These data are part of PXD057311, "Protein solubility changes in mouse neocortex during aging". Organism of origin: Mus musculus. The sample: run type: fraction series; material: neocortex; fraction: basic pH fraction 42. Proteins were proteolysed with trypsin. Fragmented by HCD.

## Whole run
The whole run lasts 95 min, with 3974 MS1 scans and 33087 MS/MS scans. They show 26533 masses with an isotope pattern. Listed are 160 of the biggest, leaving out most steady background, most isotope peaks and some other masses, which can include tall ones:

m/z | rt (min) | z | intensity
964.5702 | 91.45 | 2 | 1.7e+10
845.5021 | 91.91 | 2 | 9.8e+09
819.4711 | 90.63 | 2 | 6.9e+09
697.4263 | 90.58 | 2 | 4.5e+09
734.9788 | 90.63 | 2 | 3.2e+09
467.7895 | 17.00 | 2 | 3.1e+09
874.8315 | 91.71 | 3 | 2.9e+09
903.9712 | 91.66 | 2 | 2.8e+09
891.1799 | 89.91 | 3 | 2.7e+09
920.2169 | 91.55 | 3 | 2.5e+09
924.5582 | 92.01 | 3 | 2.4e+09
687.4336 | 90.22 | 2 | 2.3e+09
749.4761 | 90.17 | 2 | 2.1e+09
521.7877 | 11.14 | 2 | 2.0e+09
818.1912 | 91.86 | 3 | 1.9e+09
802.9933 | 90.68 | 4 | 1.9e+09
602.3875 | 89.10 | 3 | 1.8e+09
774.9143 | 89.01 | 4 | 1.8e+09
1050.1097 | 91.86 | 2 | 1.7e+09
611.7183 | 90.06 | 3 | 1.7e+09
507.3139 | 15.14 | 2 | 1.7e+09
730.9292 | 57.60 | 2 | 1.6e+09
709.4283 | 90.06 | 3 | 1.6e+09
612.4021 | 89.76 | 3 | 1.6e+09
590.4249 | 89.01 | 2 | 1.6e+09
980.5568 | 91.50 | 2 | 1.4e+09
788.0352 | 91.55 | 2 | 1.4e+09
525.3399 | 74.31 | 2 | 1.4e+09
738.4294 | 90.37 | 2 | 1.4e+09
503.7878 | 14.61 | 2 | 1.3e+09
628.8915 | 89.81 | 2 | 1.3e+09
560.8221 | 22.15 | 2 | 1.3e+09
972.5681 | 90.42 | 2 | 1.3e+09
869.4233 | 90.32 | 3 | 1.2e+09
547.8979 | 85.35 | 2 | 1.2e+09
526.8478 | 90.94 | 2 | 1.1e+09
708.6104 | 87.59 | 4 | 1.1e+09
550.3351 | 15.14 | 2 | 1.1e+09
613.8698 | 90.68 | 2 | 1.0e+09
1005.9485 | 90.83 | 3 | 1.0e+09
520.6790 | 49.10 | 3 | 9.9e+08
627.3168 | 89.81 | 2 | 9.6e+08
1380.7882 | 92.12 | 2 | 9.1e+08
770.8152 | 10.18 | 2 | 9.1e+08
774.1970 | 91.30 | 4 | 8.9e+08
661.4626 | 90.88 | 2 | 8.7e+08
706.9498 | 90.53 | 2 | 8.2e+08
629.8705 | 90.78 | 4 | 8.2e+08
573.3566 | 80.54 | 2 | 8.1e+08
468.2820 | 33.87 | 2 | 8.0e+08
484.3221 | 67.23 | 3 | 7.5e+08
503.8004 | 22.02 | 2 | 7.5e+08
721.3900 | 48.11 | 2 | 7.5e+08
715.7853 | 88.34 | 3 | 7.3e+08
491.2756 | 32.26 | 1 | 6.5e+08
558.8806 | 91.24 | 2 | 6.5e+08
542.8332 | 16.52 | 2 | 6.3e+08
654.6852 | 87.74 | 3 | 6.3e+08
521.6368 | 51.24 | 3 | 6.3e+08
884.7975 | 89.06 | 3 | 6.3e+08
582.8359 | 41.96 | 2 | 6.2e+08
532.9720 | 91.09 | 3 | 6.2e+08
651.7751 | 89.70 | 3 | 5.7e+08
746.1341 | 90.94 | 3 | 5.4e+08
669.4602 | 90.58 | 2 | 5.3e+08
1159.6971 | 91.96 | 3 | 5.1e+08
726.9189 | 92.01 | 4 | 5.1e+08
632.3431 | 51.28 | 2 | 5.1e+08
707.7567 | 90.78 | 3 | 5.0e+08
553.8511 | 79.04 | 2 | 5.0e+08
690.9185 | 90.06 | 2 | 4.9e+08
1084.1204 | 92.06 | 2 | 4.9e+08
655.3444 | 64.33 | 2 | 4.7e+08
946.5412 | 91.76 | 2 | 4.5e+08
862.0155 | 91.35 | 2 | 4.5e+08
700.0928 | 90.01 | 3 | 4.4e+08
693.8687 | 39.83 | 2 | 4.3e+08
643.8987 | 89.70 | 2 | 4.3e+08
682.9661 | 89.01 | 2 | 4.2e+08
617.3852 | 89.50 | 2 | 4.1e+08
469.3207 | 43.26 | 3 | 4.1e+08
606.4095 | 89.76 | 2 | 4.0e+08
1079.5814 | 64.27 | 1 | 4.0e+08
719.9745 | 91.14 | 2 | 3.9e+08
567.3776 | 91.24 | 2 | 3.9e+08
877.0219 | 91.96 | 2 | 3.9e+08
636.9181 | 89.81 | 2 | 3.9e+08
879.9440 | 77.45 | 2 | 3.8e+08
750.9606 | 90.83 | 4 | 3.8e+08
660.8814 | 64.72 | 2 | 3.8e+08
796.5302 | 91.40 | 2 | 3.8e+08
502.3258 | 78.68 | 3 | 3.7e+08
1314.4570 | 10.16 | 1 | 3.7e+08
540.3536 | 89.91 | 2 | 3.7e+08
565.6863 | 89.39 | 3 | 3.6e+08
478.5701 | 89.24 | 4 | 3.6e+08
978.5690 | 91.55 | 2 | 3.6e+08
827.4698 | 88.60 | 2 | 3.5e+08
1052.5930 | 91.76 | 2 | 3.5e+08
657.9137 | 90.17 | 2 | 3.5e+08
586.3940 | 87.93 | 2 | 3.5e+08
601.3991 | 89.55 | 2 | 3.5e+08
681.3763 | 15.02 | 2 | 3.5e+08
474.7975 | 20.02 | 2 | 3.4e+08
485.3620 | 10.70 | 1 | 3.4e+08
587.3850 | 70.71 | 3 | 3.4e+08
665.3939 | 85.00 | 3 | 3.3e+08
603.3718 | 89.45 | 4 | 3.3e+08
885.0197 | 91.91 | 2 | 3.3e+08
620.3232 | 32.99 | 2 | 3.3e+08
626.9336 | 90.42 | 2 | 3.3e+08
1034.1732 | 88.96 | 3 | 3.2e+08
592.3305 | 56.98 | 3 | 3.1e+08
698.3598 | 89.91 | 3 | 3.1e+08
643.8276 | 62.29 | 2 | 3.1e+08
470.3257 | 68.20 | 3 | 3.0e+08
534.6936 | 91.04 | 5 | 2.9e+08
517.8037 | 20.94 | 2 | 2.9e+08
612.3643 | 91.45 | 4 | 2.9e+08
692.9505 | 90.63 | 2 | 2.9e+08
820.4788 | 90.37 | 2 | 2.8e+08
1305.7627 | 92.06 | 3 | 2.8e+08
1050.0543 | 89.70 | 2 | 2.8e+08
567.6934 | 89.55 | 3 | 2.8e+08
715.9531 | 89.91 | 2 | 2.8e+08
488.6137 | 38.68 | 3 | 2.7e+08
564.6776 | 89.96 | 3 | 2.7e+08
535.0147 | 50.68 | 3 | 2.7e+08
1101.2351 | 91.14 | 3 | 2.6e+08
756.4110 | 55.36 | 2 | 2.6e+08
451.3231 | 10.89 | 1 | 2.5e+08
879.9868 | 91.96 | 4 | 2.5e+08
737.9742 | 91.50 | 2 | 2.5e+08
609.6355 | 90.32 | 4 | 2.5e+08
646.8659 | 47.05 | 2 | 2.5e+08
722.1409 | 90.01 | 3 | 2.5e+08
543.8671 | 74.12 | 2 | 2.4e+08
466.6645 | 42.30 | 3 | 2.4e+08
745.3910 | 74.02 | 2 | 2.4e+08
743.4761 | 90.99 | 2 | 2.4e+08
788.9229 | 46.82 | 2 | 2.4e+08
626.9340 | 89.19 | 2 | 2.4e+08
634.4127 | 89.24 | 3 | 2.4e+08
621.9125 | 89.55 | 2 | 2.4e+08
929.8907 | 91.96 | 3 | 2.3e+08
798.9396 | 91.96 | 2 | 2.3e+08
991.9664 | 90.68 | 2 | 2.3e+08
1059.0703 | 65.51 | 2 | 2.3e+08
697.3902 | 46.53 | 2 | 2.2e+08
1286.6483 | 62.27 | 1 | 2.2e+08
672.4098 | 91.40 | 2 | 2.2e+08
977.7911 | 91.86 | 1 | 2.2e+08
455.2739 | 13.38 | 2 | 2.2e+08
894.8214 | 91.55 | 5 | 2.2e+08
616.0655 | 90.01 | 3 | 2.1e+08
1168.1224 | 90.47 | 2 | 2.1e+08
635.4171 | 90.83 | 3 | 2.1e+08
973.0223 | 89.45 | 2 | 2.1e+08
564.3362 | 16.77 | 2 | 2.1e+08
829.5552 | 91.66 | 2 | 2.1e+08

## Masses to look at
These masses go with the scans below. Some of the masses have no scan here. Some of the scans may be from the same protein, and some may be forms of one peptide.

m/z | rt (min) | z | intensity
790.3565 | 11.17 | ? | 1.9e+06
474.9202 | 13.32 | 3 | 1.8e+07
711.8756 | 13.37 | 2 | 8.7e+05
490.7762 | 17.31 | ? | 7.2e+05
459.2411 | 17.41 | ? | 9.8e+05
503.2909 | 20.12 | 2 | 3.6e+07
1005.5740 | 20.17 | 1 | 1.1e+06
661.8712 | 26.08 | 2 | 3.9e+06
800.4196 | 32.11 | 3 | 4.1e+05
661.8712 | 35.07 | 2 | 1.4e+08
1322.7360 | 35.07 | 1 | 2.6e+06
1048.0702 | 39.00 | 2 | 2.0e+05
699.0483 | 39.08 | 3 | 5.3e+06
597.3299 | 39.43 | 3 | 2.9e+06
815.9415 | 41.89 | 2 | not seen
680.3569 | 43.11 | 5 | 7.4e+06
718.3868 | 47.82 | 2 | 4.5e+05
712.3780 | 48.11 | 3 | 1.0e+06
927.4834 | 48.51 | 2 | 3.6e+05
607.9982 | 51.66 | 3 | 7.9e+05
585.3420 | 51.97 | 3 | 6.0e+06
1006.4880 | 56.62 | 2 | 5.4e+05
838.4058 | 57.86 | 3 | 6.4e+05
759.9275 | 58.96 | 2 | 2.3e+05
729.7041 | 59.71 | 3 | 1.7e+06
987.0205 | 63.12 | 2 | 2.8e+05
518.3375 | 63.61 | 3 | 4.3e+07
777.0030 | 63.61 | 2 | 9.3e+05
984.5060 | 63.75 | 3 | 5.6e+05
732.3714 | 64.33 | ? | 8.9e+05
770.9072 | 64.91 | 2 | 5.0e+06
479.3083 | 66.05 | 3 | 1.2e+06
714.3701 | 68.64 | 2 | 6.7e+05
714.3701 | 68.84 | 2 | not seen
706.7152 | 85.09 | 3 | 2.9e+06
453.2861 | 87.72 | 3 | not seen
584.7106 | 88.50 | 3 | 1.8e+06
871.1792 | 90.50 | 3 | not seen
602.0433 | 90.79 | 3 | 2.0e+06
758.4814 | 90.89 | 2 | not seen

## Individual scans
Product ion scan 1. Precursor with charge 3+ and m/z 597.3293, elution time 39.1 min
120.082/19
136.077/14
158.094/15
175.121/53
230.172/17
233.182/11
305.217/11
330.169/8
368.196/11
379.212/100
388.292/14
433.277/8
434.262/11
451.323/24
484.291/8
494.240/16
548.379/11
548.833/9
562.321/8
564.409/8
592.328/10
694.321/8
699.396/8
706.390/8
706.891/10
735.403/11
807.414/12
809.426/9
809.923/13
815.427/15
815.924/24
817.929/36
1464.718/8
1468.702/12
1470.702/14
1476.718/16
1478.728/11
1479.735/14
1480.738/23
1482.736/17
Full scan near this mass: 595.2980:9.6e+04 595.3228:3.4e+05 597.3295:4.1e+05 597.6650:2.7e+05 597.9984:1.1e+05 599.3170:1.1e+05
Top hit: [TMTpro]-ETK[TMTpro]EAEDGFR, probability 0.99
Fragment matches:
imm. F	120.082
y1-NH3	158.094
y1	175.121
whole tag	305.217
y3	379.212
b1	434.262
y4	494.240
b4++	548.833
y6	694.321
b7++	706.390
b7++ iso1	706.891

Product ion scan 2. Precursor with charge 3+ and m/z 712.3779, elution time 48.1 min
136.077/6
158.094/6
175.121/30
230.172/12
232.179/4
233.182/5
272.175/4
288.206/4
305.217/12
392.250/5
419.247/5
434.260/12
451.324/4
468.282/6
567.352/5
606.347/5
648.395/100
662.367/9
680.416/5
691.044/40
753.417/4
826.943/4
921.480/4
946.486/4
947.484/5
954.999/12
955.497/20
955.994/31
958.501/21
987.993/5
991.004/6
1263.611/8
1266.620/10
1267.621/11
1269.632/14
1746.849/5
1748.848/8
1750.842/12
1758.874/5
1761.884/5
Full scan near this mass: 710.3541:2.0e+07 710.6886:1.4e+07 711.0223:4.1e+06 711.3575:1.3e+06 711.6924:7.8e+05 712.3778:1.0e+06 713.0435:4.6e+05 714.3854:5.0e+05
Top hit: [TMTpro]-SQM[Oxidation]EEEK[TMTpro]TEMIR, probability 0.85; or something unlisted, probability 0.15
Fragment matches:
y1-NH3	158.094
y1	175.121
y2	288.206
whole tag	305.217
b1	392.250
y3	419.247

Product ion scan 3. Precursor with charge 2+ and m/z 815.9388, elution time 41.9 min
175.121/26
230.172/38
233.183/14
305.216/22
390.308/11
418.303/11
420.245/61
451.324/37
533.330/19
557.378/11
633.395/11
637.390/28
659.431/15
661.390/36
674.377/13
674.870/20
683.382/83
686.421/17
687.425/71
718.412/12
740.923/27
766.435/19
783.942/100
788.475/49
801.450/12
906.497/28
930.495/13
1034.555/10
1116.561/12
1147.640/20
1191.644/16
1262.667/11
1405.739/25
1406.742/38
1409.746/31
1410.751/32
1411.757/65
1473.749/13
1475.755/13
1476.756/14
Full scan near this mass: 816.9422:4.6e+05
Top hit: [TMTpro]-DLQGM[Oxidation]EGEK[TMTpro], probability 0.99
Fragment matches:
whole tag	305.216
b1	420.245
y1	451.324
b2	533.330
a3	633.395
y3	637.390
b3	661.390
b4	718.412
y4	766.435
precursor-CH4SO++	783.942
b5-CH4SO	801.450
y6-CH4SO	906.497
b6-CH4SO	930.495
y7-CH4SO	1034.555
b8-CH4SO	1116.561
y8-CH4SO	1147.640

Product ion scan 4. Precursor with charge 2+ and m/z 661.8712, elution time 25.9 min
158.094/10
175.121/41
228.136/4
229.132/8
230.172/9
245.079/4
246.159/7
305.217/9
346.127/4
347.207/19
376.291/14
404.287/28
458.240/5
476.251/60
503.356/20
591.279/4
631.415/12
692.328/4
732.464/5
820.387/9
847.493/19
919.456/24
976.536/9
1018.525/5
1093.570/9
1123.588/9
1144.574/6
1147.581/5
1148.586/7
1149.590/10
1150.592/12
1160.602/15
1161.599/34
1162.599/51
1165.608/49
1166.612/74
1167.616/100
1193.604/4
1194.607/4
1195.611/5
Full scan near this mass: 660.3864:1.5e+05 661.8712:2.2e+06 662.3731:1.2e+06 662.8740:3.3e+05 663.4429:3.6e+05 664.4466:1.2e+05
Top hit: [TMTpro]-VVQTDETAR, probability 0.99
Fragment matches:
y1-NH3	158.094
y1	175.121
VQ internal	228.136
y2-NH3	229.132
DE internal	245.079
y2	246.159
whole tag	305.217
TDE internal	346.127
y3	347.207
a1	376.291
b1	404.287
y4-H2O	458.240
y4	476.251
b2	503.356
y5	591.279
b3	631.415
y6	692.328
b4	732.464
y7	820.387
b5	847.493
y8	919.456
b6	976.536

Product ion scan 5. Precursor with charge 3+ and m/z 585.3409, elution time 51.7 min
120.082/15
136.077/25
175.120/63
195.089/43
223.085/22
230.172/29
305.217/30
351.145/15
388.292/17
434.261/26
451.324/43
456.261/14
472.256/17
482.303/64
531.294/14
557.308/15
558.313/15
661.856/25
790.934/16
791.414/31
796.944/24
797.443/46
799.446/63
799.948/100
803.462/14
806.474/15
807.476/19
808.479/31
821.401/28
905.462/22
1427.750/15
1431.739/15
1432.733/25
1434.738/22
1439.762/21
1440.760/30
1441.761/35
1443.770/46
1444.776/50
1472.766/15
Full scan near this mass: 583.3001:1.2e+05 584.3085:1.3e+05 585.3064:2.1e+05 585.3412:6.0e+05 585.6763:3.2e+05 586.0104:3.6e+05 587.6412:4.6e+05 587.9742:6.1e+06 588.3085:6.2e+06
Top hit: [TMTpro]-ELEDGGLERK[TMTpro], probability 0.90
Fragment matches:
whole tag	305.217
b1	434.261
y1	451.324
y6++	482.303
b4	791.414
b6	905.462

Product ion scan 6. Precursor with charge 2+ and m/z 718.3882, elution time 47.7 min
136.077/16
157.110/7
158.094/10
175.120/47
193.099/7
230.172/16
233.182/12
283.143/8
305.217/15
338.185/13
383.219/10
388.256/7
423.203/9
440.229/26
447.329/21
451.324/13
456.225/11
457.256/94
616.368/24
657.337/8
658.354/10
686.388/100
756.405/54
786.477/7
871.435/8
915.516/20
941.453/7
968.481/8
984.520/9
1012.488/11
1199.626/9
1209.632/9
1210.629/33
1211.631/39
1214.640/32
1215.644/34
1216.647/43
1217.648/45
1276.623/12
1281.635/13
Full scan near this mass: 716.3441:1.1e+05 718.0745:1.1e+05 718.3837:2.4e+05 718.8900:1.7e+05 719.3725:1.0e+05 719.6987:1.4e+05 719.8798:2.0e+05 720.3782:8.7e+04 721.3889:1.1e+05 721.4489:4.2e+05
Top hit: [TMTpro]-M[Oxidation]IDVAEPGQR, probability 0.99
Fragment matches:
y1-H2O	157.110
y1-NH3	158.094
y1	175.120
PGQ internal	283.143
whole tag	305.217
y4-NH3	440.229
y4	457.256
b3-CH4SO	616.368
y6	657.337
precursor-CH4SO++	686.388
y7	756.405
b5-CH4SO	786.477
y8	871.435
b6-CH4SO	915.516
y9	984.520

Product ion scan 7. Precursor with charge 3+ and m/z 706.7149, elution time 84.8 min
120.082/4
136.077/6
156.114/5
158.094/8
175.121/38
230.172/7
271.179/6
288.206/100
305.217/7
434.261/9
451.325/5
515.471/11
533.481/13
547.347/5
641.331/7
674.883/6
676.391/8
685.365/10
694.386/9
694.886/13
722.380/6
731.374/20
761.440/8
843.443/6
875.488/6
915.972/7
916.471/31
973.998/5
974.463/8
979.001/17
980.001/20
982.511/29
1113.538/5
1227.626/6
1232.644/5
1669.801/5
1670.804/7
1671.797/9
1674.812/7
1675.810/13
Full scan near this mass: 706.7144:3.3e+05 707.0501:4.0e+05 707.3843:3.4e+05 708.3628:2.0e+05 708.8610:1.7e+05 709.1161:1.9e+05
Top hit: [TMTpro]-ELEQAIRGADAQEDLR, probability 0.99
Fragment matches:
y1-NH3	158.094
y1	175.121
y2-NH3	271.179
y2	288.206
whole tag	305.217
b1	434.261
b2	547.347
b3	676.391
b10++	694.386
b10++ iso1	694.886
y6	731.374
b5	875.488
b14++	915.972
y9	974.463
y10-NH3	1113.538

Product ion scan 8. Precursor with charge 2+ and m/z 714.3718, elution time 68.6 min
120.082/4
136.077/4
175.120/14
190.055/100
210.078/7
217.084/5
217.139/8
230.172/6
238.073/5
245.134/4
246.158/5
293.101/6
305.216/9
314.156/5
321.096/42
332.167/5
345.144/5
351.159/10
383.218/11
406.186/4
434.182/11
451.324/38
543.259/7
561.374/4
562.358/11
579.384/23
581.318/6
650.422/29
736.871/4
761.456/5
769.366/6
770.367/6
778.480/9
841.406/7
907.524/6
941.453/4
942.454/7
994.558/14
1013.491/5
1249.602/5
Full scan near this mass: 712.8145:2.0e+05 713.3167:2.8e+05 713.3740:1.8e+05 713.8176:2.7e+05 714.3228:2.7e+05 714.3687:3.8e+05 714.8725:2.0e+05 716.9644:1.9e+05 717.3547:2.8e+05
Top hit: [Acetyl]-M[Oxidation]MLSEQAQK[TMTpro], probability 0.95
Fragment matches:
b1	190.055
SE internal	217.084
ML-CO internal	217.139
ML internal	245.134
a2	293.101
whole tag	305.216
MLS-H2O internal	314.156
b2	321.096
MLS internal	332.167
SEQ internal	345.144
a3	406.186
b3	434.182
y1	451.324
y2-H2O	561.374
y2-NH3	562.358
y2	579.384
y3	650.422
y4-NH3	761.456
y4	778.480
y5	907.524
y6	994.558

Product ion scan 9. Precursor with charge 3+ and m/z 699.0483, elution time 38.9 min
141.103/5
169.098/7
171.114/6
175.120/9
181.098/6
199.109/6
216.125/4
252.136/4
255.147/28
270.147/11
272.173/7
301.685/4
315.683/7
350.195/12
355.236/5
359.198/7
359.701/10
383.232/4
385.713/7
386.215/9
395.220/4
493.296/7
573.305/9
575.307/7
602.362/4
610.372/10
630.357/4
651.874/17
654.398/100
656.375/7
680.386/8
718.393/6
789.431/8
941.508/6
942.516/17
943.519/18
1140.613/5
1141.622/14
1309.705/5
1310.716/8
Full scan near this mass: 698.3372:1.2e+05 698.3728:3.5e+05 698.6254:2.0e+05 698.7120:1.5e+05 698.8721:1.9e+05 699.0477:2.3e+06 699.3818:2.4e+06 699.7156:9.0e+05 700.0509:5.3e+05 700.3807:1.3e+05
Top hit: [TMTpro]-STHSAPAPTPTAVPEATR, probability 0.90
Fragment matches:
y1	175.120
b3++	315.683
b4-H2O++	350.195
b4++	359.198
b5-H2O++	385.713
b2	493.296
y5	573.305
a3	602.362
b3	630.357
y9	941.508

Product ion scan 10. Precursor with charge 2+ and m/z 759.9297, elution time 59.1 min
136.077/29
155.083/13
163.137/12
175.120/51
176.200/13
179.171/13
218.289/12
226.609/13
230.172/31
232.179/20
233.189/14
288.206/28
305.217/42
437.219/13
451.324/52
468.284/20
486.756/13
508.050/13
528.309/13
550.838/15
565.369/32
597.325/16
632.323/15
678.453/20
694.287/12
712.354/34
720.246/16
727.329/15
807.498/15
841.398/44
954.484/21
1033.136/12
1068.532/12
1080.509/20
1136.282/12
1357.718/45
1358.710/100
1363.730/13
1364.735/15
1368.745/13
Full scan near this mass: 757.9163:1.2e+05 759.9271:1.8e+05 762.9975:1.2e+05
Top hit: [TMTpro]-YEDEINK[TMTpro], probability 0.90
Fragment matches:
imm. Y	136.077
whole tag	305.217
y1	451.324
b1	468.284
y2	565.369
b2	597.325
y3	678.453
b3	712.354
y4	807.498
b4	841.398
b5	954.484
b6	1068.532

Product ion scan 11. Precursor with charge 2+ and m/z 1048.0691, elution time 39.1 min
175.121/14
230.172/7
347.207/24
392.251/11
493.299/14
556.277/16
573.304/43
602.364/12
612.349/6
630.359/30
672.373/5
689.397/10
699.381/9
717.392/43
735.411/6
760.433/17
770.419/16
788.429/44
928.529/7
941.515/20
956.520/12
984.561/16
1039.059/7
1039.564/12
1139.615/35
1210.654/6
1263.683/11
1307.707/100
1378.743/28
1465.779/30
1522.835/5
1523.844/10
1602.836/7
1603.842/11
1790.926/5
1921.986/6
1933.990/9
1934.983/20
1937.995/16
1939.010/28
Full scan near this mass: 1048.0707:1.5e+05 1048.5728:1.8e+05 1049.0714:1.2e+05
The same neutral mass as scan 9, at another charge and at about the same time. The peaks in common include that scan's b2, b3, y1, y5 and y9.
Top hit: [TMTpro]-STHSAPAPTPTAVPEATR, probability 0.99
Fragment matches:
y1	175.121
y3	347.207
b1	392.251
b2	493.299
y5-NH3	556.277
y5	573.304
a3	602.364
b3-H2O	612.349
b3	630.359
y6	672.373
a4	689.397
b4-H2O	699.381
b4	717.392
a5	760.433
b5-H2O	770.419
b5	788.429
a7	928.529
y9	941.515
b7	956.520
precursor-H2O++	1039.059
precursor-NH3++	1039.564
y11	1139.615
y12	1210.654
y13	1307.707
y14	1378.743
y15	1465.779
b13	1522.835
y16	1602.836
y16 iso1	1603.842

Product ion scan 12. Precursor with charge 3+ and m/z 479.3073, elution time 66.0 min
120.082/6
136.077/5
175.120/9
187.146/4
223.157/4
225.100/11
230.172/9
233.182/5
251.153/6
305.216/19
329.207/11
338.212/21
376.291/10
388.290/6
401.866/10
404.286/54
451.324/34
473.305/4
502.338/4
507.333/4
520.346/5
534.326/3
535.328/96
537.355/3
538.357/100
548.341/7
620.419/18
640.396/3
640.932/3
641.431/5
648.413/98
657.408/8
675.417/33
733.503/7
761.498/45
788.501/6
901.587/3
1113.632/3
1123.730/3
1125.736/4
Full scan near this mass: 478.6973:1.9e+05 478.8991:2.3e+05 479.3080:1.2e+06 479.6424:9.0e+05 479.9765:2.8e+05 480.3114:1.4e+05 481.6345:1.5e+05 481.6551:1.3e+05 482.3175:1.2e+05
Top hit: [TMTpro]-VMLLHSK[TMTpro], probability 0.99
Fragment matches:
LH-CO internal	223.157
HS internal	225.100
LH internal	251.153
whole tag	305.216
y3-H2O++	329.207
y3++	338.212
a1	376.291
b1	404.286
y1	451.324
precursor-H2O+++	473.305
a2	507.333
y2-H2O	520.346
b2	535.328
y2	538.357
a3	620.419
b3	648.413
y3-H2O	657.408
y3	675.417
a4	733.503
b4	761.498
y4	788.501
y5	901.587

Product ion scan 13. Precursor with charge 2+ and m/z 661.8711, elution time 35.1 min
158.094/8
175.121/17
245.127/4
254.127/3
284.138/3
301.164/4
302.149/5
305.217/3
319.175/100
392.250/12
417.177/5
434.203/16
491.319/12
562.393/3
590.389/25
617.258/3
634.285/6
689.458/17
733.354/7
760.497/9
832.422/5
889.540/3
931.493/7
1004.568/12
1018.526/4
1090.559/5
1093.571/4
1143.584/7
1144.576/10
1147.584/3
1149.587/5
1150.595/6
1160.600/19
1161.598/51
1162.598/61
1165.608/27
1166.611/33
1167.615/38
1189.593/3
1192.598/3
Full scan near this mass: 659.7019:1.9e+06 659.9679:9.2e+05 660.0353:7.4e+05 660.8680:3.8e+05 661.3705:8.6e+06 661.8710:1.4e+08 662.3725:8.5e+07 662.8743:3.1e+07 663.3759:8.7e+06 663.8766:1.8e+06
Top hit: [TMTpro]-SVVVAEDGSR, probability 0.99
Fragment matches:
y1-NH3	158.094
y1	175.121
y2-NH3	245.127
y3-H2O	301.164
y3-NH3	302.149
whole tag	305.217
y3	319.175
b1	392.250
y4-NH3	417.177
y4	434.203
b2	491.319
a3	562.393
b3	590.389
y6-NH3	617.258
y6	634.285
b4	689.458
y7	733.354
b5	760.497
y8	832.422
b6	889.540
y9	931.493
b7	1004.568

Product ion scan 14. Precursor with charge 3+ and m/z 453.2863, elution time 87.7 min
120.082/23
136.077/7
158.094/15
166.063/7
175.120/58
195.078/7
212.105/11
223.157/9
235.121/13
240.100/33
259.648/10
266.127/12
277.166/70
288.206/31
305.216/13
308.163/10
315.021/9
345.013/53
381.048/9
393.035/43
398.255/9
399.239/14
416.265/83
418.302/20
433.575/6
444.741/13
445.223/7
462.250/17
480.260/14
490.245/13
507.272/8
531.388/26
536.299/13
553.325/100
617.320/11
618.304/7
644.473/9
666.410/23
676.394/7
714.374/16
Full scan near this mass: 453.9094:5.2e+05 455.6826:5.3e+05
Top hit: [TMTpro]-LLLPHAFSR, probability 0.99
Fragment matches:
imm. F	120.082
y1-NH3	158.094
y1	175.120
whole tag	305.216
b1	418.302
y4-H2O	462.250
y4	480.260
b2	531.388
y5	617.320
b3	644.473
y6	714.374

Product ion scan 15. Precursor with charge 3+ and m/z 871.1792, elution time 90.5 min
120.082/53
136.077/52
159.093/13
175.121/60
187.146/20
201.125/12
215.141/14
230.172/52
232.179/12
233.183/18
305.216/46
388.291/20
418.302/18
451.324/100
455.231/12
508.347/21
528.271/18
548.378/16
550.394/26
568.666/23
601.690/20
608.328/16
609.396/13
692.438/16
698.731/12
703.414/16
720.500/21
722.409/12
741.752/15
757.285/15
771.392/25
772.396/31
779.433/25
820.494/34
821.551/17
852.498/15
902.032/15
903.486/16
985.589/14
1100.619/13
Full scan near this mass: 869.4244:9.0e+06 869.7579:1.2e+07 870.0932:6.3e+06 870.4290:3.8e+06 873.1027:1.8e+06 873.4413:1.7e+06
Top hit: [TMTpro]-GLK[TMTpro]LTFDSSFSPNTGK[TMTpro], probability 0.90
Fragment matches:
imm. F	120.082
whole tag	305.216
y1	451.324
y2	508.347
y3	609.396
b7++	692.438
y5	820.494

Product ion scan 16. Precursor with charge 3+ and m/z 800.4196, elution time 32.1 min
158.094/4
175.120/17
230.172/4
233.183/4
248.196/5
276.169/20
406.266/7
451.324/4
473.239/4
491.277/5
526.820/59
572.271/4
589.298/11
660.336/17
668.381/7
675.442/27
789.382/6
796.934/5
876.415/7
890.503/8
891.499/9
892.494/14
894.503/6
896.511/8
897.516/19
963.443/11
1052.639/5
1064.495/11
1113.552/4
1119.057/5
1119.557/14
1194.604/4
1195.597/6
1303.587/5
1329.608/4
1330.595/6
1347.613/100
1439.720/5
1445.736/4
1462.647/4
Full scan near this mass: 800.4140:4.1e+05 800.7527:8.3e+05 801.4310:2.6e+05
Top hit: [TMTpro]-K[TMTpro]EADPGETSSEAPSETR, probability 0.99
Fragment matches:
y1-NH3	158.094
y1	175.120
y2	276.169
b4++	526.820
y5-NH3	572.271
y5	589.298
y6	660.336
b7++	668.381
y7	789.382
b10-H2O++	796.934
y8	876.415
y9	963.443
b4	1052.639
y10	1064.495
y13-H2O	1329.608
y13-NH3	1330.595
y13	1347.613
y14	1462.647

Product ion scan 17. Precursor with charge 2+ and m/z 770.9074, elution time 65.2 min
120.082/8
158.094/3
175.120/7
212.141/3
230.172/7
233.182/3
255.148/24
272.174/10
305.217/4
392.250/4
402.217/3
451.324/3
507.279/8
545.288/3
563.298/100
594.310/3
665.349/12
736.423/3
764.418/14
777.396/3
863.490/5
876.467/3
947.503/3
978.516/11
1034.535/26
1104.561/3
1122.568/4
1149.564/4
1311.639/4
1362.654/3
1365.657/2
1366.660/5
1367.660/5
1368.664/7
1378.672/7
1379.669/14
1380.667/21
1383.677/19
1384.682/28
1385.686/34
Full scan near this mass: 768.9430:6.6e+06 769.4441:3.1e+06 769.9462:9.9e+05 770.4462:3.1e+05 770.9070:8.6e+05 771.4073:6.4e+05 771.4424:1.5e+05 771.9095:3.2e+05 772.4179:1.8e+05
Top hit: [TMTpro]-SDSAVVDGSFPR, probability 0.99
Fragment matches:
imm. F	120.082
y1-NH3	158.094
y1	175.120
y2-NH3	255.148
y2	272.174
whole tag	305.217
b1	392.250
y3-NH3	402.217
b2	507.279
y5-H2O	545.288
y5	563.298
b3	594.310
b4	665.349
a5	736.423
b5	764.418
y7	777.396
b6	863.490
y8	876.467
y9	947.503
b7	978.516
y10	1034.535
b9-H2O	1104.561
b9	1122.568
y11	1149.564

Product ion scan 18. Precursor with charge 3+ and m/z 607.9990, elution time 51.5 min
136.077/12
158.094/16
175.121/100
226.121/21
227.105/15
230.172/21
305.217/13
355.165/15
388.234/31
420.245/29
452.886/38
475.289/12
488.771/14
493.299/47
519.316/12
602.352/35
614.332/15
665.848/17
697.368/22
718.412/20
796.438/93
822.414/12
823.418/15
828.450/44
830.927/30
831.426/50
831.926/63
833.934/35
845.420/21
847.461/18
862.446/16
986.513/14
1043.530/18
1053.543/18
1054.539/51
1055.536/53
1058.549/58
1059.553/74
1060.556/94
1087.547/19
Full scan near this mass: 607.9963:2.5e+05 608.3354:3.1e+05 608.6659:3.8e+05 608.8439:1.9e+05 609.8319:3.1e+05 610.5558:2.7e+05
Top hit: [TMTpro]-TSPQELSEEVSRR, probability 0.90
Fragment matches:
y1-NH3	158.094
y1	175.121
whole tag	305.217
PQE internal	355.165
b2-H2O	475.289
b2	493.299
b4	718.412
y7-NH3	845.420
b5	847.461
y7	862.446
y9-NH3	1087.547

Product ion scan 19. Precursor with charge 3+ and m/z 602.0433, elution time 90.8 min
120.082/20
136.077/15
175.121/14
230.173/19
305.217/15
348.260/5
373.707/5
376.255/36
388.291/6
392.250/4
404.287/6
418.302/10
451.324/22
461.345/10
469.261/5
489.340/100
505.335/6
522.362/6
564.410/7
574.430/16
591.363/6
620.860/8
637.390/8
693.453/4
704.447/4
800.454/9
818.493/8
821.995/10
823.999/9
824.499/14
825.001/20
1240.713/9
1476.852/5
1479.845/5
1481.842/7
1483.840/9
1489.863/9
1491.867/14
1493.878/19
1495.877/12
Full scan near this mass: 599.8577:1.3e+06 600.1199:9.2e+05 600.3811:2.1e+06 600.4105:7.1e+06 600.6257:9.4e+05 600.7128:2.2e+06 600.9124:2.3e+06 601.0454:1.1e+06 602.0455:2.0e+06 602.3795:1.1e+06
Top hit: [TMTpro]-FRLNLYELK[TMTpro], probability 0.90
Fragment matches:
imm. F	120.082
imm. Y	136.077
whole tag	305.217
y1	451.324
y2	564.410
b2-NH3	591.363
b7++	620.860
y3	693.453
b3-NH3	704.447
b4-NH3	818.493
b7	1240.713

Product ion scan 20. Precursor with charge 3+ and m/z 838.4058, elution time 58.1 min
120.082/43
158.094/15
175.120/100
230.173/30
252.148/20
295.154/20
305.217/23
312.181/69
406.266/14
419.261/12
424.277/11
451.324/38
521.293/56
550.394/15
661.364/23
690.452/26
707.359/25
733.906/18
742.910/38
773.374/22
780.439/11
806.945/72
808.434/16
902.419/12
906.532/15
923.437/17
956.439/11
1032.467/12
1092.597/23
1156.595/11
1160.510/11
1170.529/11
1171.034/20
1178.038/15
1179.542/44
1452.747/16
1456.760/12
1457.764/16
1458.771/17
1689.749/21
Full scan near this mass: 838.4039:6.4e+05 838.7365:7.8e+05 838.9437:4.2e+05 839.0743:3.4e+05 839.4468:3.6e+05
Top hit: [TMTpro]-NANGFPYREEEEGAFGEHR, probability 0.90
Fragment matches:
imm. F	120.082
y1-NH3	158.094
y1	175.120
y2-NH3	295.154
whole tag	305.217
y2	312.181
b1	419.261
b4	661.364
y7	773.374
a5	780.439
b5	808.434
y8	902.419
y10	1160.510

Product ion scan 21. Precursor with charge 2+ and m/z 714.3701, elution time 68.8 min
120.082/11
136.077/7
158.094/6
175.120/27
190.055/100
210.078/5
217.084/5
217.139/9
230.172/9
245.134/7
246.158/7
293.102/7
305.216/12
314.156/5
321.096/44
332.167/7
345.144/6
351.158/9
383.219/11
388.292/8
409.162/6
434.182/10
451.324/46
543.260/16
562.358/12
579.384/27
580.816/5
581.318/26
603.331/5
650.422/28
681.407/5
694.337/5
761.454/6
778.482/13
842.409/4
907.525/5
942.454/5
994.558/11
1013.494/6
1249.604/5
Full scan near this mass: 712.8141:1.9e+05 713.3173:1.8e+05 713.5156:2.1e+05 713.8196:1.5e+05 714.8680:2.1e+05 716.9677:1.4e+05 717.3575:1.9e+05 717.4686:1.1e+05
Same precursor as scan 8 and at about the same time. The peaks in common include that scan's b2, b3, y1, y2, y3, y4, y5 and y6.
Top hit: [Acetyl]-M[Oxidation]MLSEQAQK[TMTpro], probability 0.95
Fragment matches:
b1	190.055
SE internal	217.084
ML-CO internal	217.139
ML internal	245.134
a2	293.102
whole tag	305.216
MLS-H2O internal	314.156
b2	321.096
MLS internal	332.167
SEQ internal	345.144
b3	434.182
y1	451.324
y2-NH3	562.358
y2	579.384
y3	650.422
y4-NH3	761.454
y4	778.482
y5	907.525
y6	994.558

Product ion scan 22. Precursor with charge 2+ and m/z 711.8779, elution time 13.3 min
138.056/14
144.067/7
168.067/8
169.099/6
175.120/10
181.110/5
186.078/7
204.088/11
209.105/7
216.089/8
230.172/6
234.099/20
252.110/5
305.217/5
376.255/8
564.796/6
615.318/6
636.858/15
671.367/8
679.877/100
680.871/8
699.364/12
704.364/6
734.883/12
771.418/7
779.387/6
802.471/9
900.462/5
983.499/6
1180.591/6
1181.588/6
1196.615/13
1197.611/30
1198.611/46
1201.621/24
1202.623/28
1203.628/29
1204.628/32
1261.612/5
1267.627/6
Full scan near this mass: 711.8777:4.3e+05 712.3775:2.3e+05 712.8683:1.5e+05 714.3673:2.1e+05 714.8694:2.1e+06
Top hit: [TMTpro]-AM[Oxidation]ETLHASSR, probability 0.90
Fragment matches:
y1	175.120
b1	376.255
y7	771.418
y8	900.462

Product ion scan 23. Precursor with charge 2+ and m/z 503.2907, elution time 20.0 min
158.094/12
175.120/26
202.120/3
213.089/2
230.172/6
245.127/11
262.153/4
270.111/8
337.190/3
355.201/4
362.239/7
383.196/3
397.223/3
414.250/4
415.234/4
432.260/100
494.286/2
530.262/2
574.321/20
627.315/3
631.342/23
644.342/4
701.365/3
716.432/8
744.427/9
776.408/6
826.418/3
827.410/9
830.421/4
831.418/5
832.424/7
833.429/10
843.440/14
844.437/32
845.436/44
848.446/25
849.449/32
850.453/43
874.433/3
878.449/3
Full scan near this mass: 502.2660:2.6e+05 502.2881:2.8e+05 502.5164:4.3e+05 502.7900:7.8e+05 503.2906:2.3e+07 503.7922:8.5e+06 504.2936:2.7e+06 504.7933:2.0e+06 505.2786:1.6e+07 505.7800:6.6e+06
Top hit: [TMTpro]-GPDGLSR, probability 0.99
Fragment matches:
y1-NH3	158.094
y1	175.120
PD internal	213.089
y2-NH3	245.127
y2	262.153
PDG internal	270.111
b1	362.239
PDGL internal	383.196
y4-H2O	414.250
y4-NH3	415.234
y4	432.260
precursor-H2O++	494.286
y5-NH3	530.262
b3	574.321
y6-NH3	627.315
b4	631.342
y6	644.342
a5	716.432
b5	744.427

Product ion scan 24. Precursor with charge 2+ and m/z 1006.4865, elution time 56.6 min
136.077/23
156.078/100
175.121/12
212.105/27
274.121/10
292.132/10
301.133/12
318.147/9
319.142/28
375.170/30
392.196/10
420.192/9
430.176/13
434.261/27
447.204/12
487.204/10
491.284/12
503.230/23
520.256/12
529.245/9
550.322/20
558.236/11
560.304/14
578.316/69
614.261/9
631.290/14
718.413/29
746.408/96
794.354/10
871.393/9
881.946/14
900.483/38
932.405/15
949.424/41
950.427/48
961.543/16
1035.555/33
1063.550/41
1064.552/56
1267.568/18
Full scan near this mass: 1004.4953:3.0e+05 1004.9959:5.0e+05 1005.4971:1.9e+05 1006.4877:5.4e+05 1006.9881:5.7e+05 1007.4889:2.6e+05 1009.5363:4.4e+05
Top hit: [TMTpro]-EGSPAPGYPNYQQYH, probability 0.99
Fragment matches:
imm. Y	136.077
y1	156.078
PN internal	212.105
YQ internal	292.132
y2-H2O	301.133
PGY internal	318.147
y2	319.142
YPN internal	375.170
YQQ internal	420.192
y3-NH3	430.176
b1	434.261
y3	447.204
b2	491.284
PNYQ internal	503.230
PGYPN internal	529.245
a3	550.322
y4-NH3	558.236
b3-H2O	560.304
b3	578.316
PNYQQ internal	631.290
a5	718.413
b5	746.408
PNYQQY internal	794.354
b7	900.483
y7-NH3	932.405
y7	949.424
y7 iso1	950.427
a8	1035.555
b8	1063.550

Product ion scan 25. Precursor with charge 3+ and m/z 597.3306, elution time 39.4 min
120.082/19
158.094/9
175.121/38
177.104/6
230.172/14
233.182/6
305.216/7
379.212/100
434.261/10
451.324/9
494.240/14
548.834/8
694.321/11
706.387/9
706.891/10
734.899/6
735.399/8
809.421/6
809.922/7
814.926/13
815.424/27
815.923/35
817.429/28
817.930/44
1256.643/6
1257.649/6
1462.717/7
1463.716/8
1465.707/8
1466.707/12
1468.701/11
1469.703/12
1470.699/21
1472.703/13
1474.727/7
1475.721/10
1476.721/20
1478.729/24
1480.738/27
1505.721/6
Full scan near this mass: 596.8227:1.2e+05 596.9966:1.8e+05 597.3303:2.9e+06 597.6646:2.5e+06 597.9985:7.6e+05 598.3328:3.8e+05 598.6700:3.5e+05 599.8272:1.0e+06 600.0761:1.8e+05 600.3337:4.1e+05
Same precursor as scan 1 and at about the same time. Recurring here: scan 1's b1, b4++, b7++, y1, y3, y4 and y6.
Top hit: [TMTpro]-ETK[TMTpro]EAEDGFR, probability 0.99
Fragment matches:
imm. F	120.082
y1-NH3	158.094
y1	175.121
whole tag	305.216
y3	379.212
b1	434.261
y4	494.240
b4++	548.834
y6	694.321
b7++	706.387
b7++ iso1	706.891
b8++	734.899
b8++ iso1	735.399

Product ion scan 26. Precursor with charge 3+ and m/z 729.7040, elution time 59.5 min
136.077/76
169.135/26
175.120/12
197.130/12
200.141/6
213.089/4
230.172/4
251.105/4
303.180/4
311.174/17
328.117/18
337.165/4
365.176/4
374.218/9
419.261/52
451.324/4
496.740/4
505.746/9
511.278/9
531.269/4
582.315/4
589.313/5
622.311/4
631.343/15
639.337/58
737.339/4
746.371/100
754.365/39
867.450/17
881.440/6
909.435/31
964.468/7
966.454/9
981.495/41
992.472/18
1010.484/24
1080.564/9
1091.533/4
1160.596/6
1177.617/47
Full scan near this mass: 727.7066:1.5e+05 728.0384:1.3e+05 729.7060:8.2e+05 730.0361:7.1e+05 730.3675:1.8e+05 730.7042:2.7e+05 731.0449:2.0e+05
Top hit: [TMTpro]-NPDDYTPVNIDGAHAQR, probability 0.99
Fragment matches:
imm. Y	136.077
PV-CO internal	169.135
y1	175.120
PV internal	197.130
PD internal	213.089
y2	303.180
PVN internal	311.174
PDD internal	328.117
HAQ internal	337.165
y3	374.218
b1	419.261
y4	511.278
y5	582.315
y11++	589.313
y6-NH3	622.311
b3	631.343
y6	639.337
y7-NH3	737.339
b4	746.371
y7	754.365
y8	867.450
a5	881.440
b5	909.435
y9-NH3	964.468
y9	981.495
b6-H2O	992.472
b6	1010.484
y10	1080.564
y11-NH3	1160.596
y11	1177.617

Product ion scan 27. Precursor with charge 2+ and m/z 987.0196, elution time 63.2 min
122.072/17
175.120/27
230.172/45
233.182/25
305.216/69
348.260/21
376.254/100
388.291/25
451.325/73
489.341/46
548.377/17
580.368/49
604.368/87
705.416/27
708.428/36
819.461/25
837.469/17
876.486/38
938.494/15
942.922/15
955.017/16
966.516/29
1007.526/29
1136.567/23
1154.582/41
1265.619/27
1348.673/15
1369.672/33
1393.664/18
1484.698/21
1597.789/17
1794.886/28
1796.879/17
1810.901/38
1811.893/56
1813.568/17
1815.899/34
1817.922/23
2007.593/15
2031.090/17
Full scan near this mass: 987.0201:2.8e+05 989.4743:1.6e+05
Top hit: [TMTpro]-AIDTNGMEEQEK[TMTpro], probability 0.99
Fragment matches:
whole tag	305.216
a1	348.260
b1	376.254
y1	451.325
b2	489.341
y2	580.368
b3	604.368
b4	705.416
y3	708.428
b5	819.461
y4	837.469
b6	876.486
y5	966.516
b7	1007.526
b8	1136.567
y7	1154.582
b9	1265.619
y9	1369.672
b10	1393.664
y10	1484.698
y11	1597.789

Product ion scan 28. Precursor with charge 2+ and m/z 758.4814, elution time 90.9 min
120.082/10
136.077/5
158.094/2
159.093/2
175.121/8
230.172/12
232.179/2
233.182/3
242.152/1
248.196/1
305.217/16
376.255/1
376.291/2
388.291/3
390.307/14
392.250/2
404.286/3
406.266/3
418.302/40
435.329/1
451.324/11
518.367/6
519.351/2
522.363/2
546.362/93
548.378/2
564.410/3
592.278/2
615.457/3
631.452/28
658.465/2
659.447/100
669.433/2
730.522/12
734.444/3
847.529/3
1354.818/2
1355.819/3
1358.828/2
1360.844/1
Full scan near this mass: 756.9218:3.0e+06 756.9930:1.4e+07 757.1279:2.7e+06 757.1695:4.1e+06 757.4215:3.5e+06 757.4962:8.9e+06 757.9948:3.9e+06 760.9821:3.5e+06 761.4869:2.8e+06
Top hit: [TMTpro]-TISQLFAK[TMTpro], probability 0.70; or [TMTpro]-AAVTSLFAK[TMTpro], probability 0.15
The fragments do not clearly separate these candidates.
Fragment matches for the leading candidate:
imm. F	120.082
whole tag	305.217
b1	406.266
y1	451.324
b2	519.351
y2	522.363
y3	669.433
b4	734.444
b5	847.529

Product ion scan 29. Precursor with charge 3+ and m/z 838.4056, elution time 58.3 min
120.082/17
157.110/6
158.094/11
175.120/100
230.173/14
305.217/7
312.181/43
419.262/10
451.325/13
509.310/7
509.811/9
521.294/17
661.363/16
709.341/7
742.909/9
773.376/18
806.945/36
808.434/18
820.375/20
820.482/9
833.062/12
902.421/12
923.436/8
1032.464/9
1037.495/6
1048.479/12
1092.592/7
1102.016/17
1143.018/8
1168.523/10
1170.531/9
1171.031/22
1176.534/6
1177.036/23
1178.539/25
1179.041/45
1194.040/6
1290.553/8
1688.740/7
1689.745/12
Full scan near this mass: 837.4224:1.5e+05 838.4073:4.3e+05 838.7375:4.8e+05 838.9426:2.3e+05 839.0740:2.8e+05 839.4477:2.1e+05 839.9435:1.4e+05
Same precursor as scan 20 and at about the same time. The peaks in common include scan 20's b1, b4, b5, y1, y2, y7 and y8.
Top hit: [TMTpro]-NANGFPYREEEEGAFGEHR, probability 0.90
Fragment matches:
imm. F	120.082
y1-H2O	157.110
y1-NH3	158.094
y1	175.120
whole tag	305.217
y2	312.181
b1	419.262
b4	661.363
y7	773.376
b5	808.434
y8	902.421
y14-NH3	1688.740
y14-NH3 iso1	1689.745

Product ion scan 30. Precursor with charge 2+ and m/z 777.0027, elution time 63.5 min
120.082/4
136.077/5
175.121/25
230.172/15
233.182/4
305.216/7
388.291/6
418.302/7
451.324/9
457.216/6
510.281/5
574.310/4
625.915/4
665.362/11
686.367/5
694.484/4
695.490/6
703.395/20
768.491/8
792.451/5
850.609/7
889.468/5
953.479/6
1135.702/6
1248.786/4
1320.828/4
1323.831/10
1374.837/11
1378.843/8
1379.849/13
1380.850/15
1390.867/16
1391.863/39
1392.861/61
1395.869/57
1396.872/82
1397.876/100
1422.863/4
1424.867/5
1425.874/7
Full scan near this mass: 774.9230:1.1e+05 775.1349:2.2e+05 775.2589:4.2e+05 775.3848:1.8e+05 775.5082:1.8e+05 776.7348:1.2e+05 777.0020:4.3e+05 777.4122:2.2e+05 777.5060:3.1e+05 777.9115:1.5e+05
Top hit: [TMTpro]-LK[TMTpro]PFGVQR, probability 0.98
Fragment matches:
imm. F	120.082
y1	175.121
whole tag	305.216
b1	418.302
b6++	625.915
y6-NH3	686.367
y6	703.395
precursor-NH3++	768.491
b2	850.609
y7	1135.702

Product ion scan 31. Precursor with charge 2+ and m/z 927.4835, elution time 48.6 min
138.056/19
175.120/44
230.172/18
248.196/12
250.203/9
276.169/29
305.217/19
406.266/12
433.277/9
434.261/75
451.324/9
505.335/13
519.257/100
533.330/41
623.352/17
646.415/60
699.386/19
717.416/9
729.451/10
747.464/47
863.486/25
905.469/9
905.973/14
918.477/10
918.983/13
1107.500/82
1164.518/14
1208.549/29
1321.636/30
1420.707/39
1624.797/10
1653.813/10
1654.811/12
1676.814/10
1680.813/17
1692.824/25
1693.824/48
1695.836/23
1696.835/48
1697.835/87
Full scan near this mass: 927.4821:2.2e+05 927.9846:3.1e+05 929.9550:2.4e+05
Top hit: [TMTpro]-EVLTPTSTSDNETR, probability 0.99
Fragment matches:
y1	175.120
y2	276.169
whole tag	305.217
a1	406.266
b1	434.261
a2	505.335
y4	519.257
b2	533.330
b3	646.415
b4-H2O	729.451
b4	747.464
precursor-H2O++	918.477
precursor-H2O++ iso1	918.983
y10	1107.500
y11	1208.549
y12	1321.636
y13	1420.707

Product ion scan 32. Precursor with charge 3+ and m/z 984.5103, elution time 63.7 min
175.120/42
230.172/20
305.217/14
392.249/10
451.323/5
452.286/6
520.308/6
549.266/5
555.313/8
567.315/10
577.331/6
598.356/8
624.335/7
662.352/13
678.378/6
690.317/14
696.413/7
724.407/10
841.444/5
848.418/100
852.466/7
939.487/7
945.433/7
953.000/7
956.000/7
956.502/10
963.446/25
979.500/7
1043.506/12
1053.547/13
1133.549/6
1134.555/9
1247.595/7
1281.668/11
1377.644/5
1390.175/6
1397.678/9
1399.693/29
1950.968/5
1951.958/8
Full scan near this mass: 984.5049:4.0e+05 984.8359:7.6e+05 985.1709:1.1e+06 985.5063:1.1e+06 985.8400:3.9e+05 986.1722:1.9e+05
Top hit: [TMTpro]-SQGTYSDTK[TMTpro]ENGINGELTSADR, probability 0.90
Fragment matches:
y1	175.120
whole tag	305.217
b1	392.249
b2	520.308
y5	549.266
b3	577.331
y6	662.352
b4	678.378
b5	841.444
y8	848.418
y9-NH3	945.433
b7	1043.506

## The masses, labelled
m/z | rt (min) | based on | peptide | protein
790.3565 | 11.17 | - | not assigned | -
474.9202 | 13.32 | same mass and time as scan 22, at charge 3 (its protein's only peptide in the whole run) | [TMTpro]-AM[Oxidation]ETLHASSR | Gabbr2 (rests on one peptide)
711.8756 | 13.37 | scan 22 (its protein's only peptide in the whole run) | [TMTpro]-AM[Oxidation]ETLHASSR | Gabbr2 (rests on one peptide)
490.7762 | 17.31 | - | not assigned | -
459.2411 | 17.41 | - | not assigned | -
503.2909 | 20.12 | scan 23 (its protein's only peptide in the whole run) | [TMTpro]-GPDGLSR | Celf2 (or a close relative) (rests on one peptide)
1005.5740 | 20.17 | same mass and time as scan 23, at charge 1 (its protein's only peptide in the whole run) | [TMTpro]-GPDGLSR | Celf2 (or a close relative) (rests on one peptide)
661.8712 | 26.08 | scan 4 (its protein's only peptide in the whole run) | [TMTpro]-VVQTDETAR | Uba6 (rests on one peptide)
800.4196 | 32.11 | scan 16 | [TMTpro]-K[TMTpro]EADPGETSSEAPSETR | Plcb1
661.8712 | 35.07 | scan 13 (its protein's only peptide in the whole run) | [TMTpro]-SVVVAEDGSR | Gabra1 (or a close relative) (rests on one peptide)
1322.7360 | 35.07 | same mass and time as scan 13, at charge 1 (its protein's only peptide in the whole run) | [TMTpro]-SVVVAEDGSR | Gabra1 (or a close relative) (rests on one peptide)
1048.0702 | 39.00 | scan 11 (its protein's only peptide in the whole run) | [TMTpro]-STHSAPAPTPTAVPEATR | Adar (rests on one peptide)
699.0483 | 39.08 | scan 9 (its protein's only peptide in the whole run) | [TMTpro]-STHSAPAPTPTAVPEATR | Adar (rests on one peptide)
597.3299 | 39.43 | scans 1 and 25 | [TMTpro]-ETK[TMTpro]EAEDGFR | Pacsin1 (or a close relative)
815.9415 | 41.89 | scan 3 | [TMTpro]-DLQGM[Oxidation]EGEK[TMTpro] | Map2
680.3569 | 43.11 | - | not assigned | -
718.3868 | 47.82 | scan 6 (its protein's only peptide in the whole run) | [TMTpro]-M[Oxidation]IDVAEPGQR | Pum1 (rests on one peptide)
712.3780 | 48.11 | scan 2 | [TMTpro]-SQM[Oxidation]EEEK[TMTpro]TEMIR | Plcb1
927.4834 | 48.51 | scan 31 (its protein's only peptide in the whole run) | [TMTpro]-EVLTPTSTSDNETR | Usp34 (rests on one peptide)
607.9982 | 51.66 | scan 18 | [TMTpro]-TSPQELSEEVSRR | Nedd4l
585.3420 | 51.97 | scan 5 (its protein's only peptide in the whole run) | [TMTpro]-ELEDGGLERK[TMTpro] | Ephx1 (rests on one peptide)
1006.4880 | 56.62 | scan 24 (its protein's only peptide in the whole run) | [TMTpro]-EGSPAPGYPNYQQYH | Timm17b (rests on one peptide)
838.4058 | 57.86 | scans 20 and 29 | [TMTpro]-NANGFPYREEEEGAFGEHR | Map2
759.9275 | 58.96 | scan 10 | [TMTpro]-YEDEINK[TMTpro] | KRT1 of Homo sapiens (or a close relative), a contaminant
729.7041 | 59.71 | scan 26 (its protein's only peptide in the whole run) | [TMTpro]-NPDDYTPVNIDGAHAQR | Vcpip1 (rests on one peptide)
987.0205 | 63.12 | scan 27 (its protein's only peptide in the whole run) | [TMTpro]-AIDTNGMEEQEK[TMTpro] | Efr3a (rests on one peptide)
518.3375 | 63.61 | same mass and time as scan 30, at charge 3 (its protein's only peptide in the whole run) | [TMTpro]-LK[TMTpro]PFGVQR | Grhpr (rests on one peptide)
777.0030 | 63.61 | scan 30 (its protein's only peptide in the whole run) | [TMTpro]-LK[TMTpro]PFGVQR | Grhpr (rests on one peptide)
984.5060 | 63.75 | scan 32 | [TMTpro]-SQGTYSDTK[TMTpro]ENGINGELTSADR | Map2
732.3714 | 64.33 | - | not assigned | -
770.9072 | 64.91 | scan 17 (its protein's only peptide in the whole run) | [TMTpro]-SDSAVVDGSFPR | Nhlrc2 (rests on one peptide)
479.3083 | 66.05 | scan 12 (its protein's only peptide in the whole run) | [TMTpro]-VMLLHSK[TMTpro] | Kcnn2 (or a close relative) (rests on one peptide)
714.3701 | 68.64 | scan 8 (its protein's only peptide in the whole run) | [Acetyl]-M[Oxidation]MLSEQAQK[TMTpro] | Rab11fip2 (rests on one peptide)
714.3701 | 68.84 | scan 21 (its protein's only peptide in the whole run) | [Acetyl]-M[Oxidation]MLSEQAQK[TMTpro] | Rab11fip2 (rests on one peptide)
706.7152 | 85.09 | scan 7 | [TMTpro]-ELEQAIRGADAQEDLR | Pacsin1
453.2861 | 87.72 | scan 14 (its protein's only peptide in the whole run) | [TMTpro]-LLLPHAFSR | Prcc (rests on one peptide)
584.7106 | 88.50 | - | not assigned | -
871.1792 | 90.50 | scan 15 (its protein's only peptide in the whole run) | [TMTpro]-GLK[TMTpro]LTFDSSFSPNTGK[TMTpro] | Vdac1 (rests on one peptide)
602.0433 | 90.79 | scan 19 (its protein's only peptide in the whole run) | [TMTpro]-FRLNLYELK[TMTpro] | Psmb3 (rests on one peptide)
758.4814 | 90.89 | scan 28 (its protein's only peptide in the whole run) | [TMTpro]-TISQLFAK[TMTpro] (uncertain) | Amot, if the peptide is right (rests on one peptide)

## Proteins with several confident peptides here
- Scans 1, 7 and 25: 2 peptides of Protein kinase C and casein kinase substrate in neurons protein 1 (Pacsin1, Q61644). These scans cover residues 128-137 and 267-282 of its 441 residues. 1 of the peptides could also come from a close relative.
- Scans 2 and 16: 2 peptides of 1-phosphatidylinositol 4,5-bisphosphate phosphodiesterase beta-1 (Plcb1, Q9Z1B3). These scans cover residues 840-856 and 1089-1100 of its 1216 residues.
- Scans 3, 20, 29 and 32: 3 peptides of Microtubule-associated protein 2 (Map2, P20357). These scans cover residues 44-84 and 210-218 of its 1828 residues.